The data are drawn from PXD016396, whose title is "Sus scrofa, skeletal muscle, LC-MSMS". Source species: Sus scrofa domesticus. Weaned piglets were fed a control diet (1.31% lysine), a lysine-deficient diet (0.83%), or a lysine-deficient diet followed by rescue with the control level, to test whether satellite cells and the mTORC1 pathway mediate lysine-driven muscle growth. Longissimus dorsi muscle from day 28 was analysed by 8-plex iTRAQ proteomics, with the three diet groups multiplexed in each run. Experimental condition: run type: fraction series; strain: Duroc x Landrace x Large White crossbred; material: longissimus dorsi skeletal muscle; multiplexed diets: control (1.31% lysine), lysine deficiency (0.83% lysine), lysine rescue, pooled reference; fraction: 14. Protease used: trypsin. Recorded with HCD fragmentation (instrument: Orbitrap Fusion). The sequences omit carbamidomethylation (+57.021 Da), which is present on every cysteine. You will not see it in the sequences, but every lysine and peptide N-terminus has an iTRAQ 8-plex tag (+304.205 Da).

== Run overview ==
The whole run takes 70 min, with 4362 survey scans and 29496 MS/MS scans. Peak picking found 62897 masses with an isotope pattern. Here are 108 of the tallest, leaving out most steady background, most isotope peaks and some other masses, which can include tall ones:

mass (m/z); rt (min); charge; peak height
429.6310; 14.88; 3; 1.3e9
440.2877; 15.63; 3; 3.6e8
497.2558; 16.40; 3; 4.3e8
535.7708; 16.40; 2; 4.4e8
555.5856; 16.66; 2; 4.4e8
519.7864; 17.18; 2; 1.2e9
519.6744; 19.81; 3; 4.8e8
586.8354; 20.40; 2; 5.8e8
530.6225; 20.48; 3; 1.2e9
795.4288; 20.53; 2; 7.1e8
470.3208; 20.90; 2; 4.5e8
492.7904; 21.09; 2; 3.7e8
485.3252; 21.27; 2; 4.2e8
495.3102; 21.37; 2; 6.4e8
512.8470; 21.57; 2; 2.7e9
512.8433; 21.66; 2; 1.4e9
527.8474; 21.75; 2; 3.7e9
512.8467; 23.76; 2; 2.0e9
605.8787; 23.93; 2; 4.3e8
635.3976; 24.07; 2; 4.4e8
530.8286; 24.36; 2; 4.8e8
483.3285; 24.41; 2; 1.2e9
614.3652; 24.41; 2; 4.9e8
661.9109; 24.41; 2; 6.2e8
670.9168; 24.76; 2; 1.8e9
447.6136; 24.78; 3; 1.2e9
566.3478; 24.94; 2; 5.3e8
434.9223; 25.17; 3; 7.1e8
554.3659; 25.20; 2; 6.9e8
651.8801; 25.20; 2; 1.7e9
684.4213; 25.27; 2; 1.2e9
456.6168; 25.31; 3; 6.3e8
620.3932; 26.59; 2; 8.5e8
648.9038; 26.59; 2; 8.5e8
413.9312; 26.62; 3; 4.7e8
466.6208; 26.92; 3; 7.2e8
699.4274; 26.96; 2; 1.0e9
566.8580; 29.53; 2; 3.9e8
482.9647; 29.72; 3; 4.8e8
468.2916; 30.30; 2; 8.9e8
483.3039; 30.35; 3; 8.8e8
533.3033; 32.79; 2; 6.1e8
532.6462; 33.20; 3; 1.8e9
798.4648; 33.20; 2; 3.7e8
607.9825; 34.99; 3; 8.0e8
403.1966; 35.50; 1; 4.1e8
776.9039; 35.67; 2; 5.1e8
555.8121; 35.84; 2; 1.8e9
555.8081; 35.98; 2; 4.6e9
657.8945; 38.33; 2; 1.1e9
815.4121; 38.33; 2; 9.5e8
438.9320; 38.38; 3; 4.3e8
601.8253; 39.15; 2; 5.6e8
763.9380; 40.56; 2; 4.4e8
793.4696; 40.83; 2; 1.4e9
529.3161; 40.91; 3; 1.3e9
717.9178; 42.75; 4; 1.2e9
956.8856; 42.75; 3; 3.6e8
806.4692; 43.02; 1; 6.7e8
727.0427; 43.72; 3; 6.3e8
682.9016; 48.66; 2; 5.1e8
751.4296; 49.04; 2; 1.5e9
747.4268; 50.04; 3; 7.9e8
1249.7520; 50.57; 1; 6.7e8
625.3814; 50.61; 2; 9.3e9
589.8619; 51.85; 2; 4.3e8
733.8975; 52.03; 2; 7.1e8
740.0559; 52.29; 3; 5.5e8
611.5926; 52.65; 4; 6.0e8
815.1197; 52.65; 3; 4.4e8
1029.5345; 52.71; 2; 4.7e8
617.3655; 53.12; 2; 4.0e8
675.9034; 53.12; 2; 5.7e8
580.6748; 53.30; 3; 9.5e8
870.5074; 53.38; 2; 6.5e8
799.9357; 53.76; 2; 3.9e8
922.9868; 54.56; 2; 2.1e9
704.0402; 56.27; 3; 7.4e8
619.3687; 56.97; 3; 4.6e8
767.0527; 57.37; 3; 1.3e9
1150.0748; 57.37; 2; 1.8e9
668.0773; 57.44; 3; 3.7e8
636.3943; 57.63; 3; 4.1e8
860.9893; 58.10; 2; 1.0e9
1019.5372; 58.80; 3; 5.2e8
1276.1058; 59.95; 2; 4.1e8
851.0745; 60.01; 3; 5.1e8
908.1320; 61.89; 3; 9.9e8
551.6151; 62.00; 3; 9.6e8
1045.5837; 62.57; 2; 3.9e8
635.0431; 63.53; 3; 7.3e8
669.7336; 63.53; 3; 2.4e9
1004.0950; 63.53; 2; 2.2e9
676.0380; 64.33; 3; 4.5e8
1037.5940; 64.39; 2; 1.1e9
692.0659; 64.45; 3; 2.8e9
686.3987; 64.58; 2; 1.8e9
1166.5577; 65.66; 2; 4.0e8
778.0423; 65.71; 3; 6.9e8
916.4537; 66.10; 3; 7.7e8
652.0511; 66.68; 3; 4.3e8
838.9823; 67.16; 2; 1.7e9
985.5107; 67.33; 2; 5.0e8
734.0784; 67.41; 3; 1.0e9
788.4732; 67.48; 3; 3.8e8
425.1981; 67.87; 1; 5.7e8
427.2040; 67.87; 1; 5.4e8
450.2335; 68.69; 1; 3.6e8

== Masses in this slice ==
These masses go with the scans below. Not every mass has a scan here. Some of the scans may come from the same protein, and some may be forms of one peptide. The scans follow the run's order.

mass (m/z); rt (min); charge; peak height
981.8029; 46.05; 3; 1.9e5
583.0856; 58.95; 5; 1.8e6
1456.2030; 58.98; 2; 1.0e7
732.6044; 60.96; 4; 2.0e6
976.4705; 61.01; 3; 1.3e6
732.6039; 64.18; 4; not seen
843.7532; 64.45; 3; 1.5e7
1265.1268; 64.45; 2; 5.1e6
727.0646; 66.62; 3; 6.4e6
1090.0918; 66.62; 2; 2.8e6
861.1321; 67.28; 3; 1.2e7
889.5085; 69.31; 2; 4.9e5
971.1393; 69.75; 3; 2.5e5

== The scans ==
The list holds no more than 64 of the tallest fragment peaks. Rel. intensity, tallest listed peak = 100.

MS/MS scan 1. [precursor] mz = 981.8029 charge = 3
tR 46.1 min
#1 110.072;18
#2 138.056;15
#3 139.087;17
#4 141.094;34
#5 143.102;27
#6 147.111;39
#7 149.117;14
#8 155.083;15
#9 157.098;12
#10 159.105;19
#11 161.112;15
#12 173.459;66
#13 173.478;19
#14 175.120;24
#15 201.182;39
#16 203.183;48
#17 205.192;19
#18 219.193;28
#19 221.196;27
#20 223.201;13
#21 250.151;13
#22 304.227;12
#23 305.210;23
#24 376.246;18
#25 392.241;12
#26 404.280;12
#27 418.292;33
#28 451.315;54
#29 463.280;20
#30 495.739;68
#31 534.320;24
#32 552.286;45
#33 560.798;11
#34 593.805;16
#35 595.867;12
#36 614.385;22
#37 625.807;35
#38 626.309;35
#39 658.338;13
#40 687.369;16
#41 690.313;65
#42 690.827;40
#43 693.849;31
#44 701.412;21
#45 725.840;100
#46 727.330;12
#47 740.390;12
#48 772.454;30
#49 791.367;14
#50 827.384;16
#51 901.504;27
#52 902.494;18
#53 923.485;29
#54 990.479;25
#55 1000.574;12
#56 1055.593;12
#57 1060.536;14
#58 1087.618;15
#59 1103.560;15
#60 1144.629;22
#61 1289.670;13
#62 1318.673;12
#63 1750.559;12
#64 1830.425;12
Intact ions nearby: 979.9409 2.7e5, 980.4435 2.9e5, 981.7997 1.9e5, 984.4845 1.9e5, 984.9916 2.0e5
Annotation: b11^2 = 725.840, b7^2 = 495.739, b10^2 = 690.313, y1 = 451.315, b8^2 = 552.286, b9^2 isotope = 626.309, b9^2 = 625.807, y4 = 772.454, y5 = 901.504, b7 = 990.479, tag ion = 305.210, y8 = 1144.629, y2 = 614.385, y3 = 701.412, b2 = 463.280, b1 = 376.246, Imm-H = 110.072, b4 = 687.369, b8 = 1103.560, b12^2 = 791.367, y6 = 1000.574
Likeliest peptide: ASSHSTDLM(+15.99)EAMAM(+15.99)GSVEASYK
How sure: 0.95

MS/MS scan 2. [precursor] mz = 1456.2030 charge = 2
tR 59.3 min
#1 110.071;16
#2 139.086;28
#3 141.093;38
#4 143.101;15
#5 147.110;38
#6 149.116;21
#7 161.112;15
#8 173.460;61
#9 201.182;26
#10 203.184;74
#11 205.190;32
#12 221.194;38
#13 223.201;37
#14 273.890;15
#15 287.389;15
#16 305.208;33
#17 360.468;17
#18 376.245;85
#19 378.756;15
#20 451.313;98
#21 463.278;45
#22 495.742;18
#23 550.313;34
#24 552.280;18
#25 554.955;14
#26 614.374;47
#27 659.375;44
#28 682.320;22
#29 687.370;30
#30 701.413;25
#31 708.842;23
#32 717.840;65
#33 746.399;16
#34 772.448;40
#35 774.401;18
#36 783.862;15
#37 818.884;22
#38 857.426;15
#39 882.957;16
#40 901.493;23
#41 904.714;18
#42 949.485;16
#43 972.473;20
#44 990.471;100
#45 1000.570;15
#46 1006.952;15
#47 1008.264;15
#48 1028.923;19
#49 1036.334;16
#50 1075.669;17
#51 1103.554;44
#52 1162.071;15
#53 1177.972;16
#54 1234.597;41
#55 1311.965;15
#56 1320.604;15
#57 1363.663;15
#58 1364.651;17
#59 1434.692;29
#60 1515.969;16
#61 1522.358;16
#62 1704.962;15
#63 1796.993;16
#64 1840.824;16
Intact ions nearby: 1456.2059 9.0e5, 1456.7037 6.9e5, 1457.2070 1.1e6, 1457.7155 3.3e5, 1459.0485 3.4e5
Compared with scan 1, this peptide measures about 32.00 Da lighter. Shared peaks include scan 1's b7, b8, y1, y2, y3, y4, y5 and y6.
Annotation: b7 = 990.471, y1 = 451.313, b1 = 376.245, b11^2 = 717.840, y2 = 614.374, b2 = 463.278, a4 = 659.375, b8 = 1103.554, b9 = 1234.597, y4 = 772.448, b3 = 550.313, b4 = 687.370, b11 = 1434.692, y3 = 701.413, b11-18^2 = 708.842, y5 = 901.493, b13^2 = 818.884, b7-18 = 972.473, b5 = 774.401, Imm-H = 110.071, b10 = 1363.663, y6 = 1000.570, b6-18 = 857.426
Likeliest peptide: ASSHSTDLMEAMAMGSVEASYK
How sure: 0.99

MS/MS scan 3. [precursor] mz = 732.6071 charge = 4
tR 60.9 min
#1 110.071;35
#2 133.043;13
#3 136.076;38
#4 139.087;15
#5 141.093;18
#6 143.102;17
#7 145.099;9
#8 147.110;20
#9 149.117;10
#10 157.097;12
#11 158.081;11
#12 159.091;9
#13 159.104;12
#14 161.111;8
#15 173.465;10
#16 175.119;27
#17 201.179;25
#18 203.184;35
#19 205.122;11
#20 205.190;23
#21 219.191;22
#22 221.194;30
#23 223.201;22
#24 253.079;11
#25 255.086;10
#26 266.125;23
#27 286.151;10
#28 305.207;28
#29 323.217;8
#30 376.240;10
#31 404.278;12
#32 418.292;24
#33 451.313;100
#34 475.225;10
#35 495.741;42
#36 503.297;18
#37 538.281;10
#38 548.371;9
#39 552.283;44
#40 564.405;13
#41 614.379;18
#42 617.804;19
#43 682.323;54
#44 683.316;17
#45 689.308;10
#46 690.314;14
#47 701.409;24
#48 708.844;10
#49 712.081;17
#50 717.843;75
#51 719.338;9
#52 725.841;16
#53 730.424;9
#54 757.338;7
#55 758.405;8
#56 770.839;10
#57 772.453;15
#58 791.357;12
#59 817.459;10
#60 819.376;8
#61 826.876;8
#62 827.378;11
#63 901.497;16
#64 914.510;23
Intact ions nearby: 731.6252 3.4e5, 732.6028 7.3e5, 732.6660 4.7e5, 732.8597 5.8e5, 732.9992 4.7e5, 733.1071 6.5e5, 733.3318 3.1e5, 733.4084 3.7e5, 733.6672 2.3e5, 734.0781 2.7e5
Relative to scan 1, this peptide measures about 15.99 Da lighter. Recurring here: scan 1's b7^2, b8^2, b12^2, y1, y2, y3, y4 and y5. Shifted by that mass, divided by the ion's charge: that scan's b9^2 to 617.804, b10^2 to 682.323, b11^2 to 717.843.
Annotation: y1 = 451.313, b11^2 = 717.843, b10^2 = 682.323, b8^2 = 552.283, b7^2 = 495.741, Imm-Y = 136.076, Imm-H = 110.071, y3 = 701.409, b9^2 = 617.804, y2 = 614.379, y5 = 901.497, y4 = 772.453, b12^2 = 791.357, b13^2 isotope = 827.378, b11-18^2 = 708.844, b13^2 = 826.876
Likeliest peptide: ASSHSTDLMEAM(+15.99)AMGSVEASYK
How sure: 0.95

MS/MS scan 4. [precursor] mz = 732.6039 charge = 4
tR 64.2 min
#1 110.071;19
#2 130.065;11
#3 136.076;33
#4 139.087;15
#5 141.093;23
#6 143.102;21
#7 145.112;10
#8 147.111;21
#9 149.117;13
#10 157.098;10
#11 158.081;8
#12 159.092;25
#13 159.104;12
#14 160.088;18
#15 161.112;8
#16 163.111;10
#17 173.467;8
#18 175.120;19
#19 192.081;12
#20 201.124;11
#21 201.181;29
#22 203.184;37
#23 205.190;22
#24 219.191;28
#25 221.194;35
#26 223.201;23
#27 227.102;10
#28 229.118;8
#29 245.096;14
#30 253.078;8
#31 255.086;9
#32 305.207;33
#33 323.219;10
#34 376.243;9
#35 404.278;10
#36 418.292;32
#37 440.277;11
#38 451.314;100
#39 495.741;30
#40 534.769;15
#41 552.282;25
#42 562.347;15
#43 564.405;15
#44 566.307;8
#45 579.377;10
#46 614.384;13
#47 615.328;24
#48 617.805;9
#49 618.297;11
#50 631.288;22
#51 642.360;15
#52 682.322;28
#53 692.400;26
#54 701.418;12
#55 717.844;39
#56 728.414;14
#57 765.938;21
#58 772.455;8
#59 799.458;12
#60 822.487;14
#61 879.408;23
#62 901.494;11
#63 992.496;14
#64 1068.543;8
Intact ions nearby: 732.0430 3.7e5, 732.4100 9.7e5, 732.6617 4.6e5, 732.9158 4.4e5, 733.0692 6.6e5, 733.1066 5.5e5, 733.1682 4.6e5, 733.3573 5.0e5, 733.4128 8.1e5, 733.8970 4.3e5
The same precursor as scan 3, but 3 min later. A modification may sit on another residue here, which would move the fragments between the two sites. The peaks in common include that scan's b9^2, b10^2, b11^2, y1, y2, y3, y4 and y5.
Annotation: y1 = 451.314, b11^2 = 717.844, Imm-Y = 136.076, b7^2 = 495.741, b10^2 = 682.322, b8^2 = 552.282, Imm-H = 110.071, y2 = 614.384, y3 = 701.418, y5 = 901.494, b9^2 = 617.805, b1 = 376.243, y4 = 772.455
Likeliest peptide: ASSHSTDLMEAMAM(+15.99)GSVEASYK
How sure: 0.55
Other possibilities: ASSHSTDLMEAM(+15.99)AMGSVEASYK 0.40
The peaks do not settle the modification site.

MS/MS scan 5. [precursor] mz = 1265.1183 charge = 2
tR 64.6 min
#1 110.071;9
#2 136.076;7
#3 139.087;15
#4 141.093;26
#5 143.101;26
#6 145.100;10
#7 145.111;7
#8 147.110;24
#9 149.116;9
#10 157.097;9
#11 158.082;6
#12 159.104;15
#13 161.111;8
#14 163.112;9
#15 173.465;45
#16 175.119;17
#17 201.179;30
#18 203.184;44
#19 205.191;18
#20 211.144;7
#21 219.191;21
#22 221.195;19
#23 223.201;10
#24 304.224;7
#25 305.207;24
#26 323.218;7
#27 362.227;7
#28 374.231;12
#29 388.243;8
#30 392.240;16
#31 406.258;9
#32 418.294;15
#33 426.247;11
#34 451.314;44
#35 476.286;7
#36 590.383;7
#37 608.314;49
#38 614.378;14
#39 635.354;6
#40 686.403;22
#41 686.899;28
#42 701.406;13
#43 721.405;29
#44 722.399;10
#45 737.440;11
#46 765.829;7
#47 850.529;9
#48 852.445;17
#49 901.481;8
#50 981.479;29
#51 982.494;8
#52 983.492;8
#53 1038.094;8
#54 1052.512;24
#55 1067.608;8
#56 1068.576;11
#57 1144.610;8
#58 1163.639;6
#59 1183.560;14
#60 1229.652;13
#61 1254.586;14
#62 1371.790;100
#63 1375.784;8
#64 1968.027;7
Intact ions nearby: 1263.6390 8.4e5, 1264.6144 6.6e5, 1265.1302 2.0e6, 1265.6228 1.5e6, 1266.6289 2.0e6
Relative to scan 2, the neutral mass is about 382.17 Da lighter. Shared peaks include scan 2's y1, y2, y3 and y5. Moved by the same mass: that scan's b5 to 392.240 (b1 here), b7 to 608.314 (b3 here), b9 to 852.445 (b5 here), b10 to 981.479 (b6 here), b11 to 1052.512 (b7 here).
Annotation: b3 = 608.314, y1 = 451.314, b6 = 981.479, b4 = 721.405, b7 = 1052.512, b5 = 852.445, b1 = 392.240, y2 = 614.378, b8 = 1183.560, b9 = 1254.586, y3 = 701.406, y5 = 901.481, y8 = 1144.610, Imm-Y = 136.076
Likeliest peptide: STDLMEAMAMGSVEASYK
How sure: 0.99

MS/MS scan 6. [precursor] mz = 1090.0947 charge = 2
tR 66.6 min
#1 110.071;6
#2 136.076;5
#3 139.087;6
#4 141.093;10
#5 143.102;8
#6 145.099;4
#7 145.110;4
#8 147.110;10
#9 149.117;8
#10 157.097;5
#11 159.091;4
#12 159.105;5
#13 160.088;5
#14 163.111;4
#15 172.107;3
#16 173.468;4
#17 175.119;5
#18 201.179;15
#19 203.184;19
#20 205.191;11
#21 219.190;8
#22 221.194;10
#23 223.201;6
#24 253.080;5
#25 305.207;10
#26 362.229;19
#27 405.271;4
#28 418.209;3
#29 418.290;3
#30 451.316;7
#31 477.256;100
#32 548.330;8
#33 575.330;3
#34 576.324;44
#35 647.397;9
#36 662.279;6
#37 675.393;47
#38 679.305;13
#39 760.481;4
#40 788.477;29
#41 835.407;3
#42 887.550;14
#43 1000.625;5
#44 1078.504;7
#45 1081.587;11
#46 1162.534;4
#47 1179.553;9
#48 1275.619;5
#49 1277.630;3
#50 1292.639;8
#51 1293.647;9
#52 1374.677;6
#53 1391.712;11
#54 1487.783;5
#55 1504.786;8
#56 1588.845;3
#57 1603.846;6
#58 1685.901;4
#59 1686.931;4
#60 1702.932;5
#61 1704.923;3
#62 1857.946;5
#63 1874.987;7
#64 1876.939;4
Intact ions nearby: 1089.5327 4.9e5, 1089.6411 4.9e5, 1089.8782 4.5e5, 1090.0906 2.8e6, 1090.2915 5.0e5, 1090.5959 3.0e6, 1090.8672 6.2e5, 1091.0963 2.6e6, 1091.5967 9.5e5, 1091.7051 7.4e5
Annotation: b2 = 477.256, b4 = 675.393, b3 = 576.324, b5 = 788.477, b1 = 362.229, b6 = 887.550, y7 = 679.305, precursor-17^2 = 1081.587, y13 = 1391.712, y11 = 1179.553, y12 isotope = 1293.647, a4 = 647.397, y12 = 1292.639, a3 = 548.330, y14 = 1504.786, y10 = 1078.504, y15 = 1603.846, y13-17 = 1374.677, y7-17 = 662.279, y12-17 = 1275.619, y16 = 1702.932, b7 = 1000.625, y14-17 = 1487.783, y11-17 = 1162.534, Imm-W = 159.091, y16-17 = 1685.901, a5 = 760.481, y8 = 835.407
Likeliest peptide: GDVVIVLTGWRPGSGFTN
How sure: 0.99

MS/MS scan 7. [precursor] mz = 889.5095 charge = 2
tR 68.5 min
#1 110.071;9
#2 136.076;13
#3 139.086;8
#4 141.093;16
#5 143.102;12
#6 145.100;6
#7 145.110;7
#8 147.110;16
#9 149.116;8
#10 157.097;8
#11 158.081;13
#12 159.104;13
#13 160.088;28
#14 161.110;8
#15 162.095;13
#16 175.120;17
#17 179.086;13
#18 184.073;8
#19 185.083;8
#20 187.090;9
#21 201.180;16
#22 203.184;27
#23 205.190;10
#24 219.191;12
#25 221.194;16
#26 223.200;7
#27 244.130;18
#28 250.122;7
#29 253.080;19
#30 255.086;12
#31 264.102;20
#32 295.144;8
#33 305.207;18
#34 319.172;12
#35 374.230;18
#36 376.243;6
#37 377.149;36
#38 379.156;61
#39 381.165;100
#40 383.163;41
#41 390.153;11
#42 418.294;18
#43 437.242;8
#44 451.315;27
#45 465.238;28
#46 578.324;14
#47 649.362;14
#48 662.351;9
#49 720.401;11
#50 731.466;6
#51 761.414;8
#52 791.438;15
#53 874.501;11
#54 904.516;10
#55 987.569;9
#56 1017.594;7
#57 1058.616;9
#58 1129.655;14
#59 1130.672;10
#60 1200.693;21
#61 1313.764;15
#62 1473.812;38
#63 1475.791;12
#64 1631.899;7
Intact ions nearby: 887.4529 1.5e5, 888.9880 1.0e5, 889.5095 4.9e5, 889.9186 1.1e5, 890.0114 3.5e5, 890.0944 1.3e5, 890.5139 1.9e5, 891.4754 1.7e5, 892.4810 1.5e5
Annotation: b1 = 465.238, y12 = 1200.693, y1 = 175.120, b5 = 791.438, y13 = 1313.764, b3 = 649.362, b2 = 578.324, y11 = 1129.655, y3 = 319.172, b4 = 720.401, y8 = 874.501, b6 = 904.516, y9 = 987.569, y10 = 1058.616, y6 = 662.351, y7 = 761.414, a1 = 437.242, b7 = 1017.594
Likeliest peptide: CLAAALIVLTESGR
How sure: 0.99

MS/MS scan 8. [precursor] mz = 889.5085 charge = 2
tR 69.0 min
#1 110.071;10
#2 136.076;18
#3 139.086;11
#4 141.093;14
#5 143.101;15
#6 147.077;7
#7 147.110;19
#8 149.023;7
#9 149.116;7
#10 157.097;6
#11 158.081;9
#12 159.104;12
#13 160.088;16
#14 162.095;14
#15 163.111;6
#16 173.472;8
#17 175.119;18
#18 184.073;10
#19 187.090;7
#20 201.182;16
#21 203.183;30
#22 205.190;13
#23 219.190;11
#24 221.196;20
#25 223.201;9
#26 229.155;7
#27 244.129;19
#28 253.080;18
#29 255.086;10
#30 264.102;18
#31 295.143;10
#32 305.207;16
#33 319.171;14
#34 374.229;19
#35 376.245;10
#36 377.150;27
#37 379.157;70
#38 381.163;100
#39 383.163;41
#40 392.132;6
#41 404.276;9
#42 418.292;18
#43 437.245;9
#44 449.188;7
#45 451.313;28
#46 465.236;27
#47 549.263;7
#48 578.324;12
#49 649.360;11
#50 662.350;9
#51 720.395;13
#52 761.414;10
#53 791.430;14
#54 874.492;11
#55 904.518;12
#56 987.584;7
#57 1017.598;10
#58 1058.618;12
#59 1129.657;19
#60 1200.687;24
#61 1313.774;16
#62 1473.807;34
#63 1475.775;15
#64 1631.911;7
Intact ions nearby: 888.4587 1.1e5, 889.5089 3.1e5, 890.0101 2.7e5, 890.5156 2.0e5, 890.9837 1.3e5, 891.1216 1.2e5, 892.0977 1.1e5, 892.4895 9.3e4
The same precursor as scan 7 and at about the same time. Recurring here: that scan's y6, y7, y8, y9, y10, y11, y12 and y13.
Annotation: b1 = 465.236, y12 = 1200.687, y11 = 1129.657, y1 = 175.119, y13 = 1313.774, y3 = 319.171, b5 = 791.430, b4 = 720.395, b2 = 578.324, b6 = 904.518, y10 = 1058.618, b3 = 649.360, y8 = 874.492, y7 = 761.414, b7 = 1017.598, a1 = 437.245, y6 = 662.350, y5 = 549.263, y9 = 987.584
Likeliest peptide: CLAAALIVLTESGR
How sure: 0.99

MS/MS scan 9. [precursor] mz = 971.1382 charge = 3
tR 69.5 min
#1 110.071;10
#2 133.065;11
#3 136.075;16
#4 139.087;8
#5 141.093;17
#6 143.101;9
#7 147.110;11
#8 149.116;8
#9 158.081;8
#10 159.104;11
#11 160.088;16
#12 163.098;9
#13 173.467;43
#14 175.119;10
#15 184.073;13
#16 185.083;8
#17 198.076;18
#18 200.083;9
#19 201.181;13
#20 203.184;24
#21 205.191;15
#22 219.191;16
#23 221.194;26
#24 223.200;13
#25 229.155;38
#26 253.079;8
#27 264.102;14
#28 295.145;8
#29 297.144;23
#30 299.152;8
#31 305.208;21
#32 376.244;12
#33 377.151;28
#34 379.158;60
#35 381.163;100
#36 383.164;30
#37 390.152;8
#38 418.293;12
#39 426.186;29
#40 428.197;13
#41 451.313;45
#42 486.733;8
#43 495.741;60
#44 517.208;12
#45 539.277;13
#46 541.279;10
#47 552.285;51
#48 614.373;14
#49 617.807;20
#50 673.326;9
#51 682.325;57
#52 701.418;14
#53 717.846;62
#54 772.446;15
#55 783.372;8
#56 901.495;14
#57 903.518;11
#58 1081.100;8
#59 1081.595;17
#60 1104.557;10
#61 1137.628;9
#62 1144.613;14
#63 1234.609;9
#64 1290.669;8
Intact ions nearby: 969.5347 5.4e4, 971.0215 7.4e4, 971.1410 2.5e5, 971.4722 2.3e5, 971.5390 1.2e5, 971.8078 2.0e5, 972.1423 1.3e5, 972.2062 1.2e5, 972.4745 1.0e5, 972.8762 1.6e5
The same neutral mass as scan 2, at another charge, but 10 min later. The peaks in common include scan 2's b1, b9, b11^2, y1, y2, y3, y4 and y5.
Annotation: b11^2 = 717.846, b7^2 = 495.741, b10^2 = 682.325, b8^2 = 552.285, y1 = 451.313, b9^2 = 617.807, Imm-Y = 136.075, y4 = 772.446, y2 = 614.373, y3 = 701.418, y8 = 1144.613, y5 = 901.495, b1 = 376.244, Imm-H = 110.071, b9 = 1234.609, b10-18^2 = 673.326, b7-18^2 = 486.733, b12^2 = 783.372
Likeliest peptide: ASSHSTDLMEAMAMGSVEASYK
How sure: 0.99

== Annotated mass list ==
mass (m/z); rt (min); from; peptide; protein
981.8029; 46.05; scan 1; ASSHSTDLM(+15.99)EAMAM(+15.99)GSVEASYK; PKM
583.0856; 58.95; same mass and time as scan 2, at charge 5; ASSHSTDLMEAMAMGSVEASYK; PKM
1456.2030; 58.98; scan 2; ASSHSTDLMEAMAMGSVEASYK; PKM
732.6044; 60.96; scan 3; ASSHSTDLMEAM(+15.99)AMGSVEASYK; PKM
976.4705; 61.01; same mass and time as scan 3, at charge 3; ASSHSTDLMEAM(+15.99)AMGSVEASYK; PKM
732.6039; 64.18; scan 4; ASSHSTDLMEAMAM(+15.99)GSVEASYK (site uncertain); PKM
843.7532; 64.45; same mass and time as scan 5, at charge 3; STDLMEAMAMGSVEASYK; PKM
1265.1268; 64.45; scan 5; STDLMEAMAMGSVEASYK; PKM
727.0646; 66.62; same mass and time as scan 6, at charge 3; GDVVIVLTGWRPGSGFTN; PKM
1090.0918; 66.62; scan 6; GDVVIVLTGWRPGSGFTN; PKM
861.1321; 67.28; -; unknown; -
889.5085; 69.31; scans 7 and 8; CLAAALIVLTESGR; PKM
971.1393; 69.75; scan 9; ASSHSTDLMEAMAMGSVEASYK; PKM

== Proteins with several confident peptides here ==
- Scans 1, 2, 3, 4, 5, 6, 7, 8 and 9: 4 peptides of Multifunctional fusion protein (PKM, A0A8D0Y5R0). These scans cover residues 1007-1042 and 1112-1129 of its 1137 residues.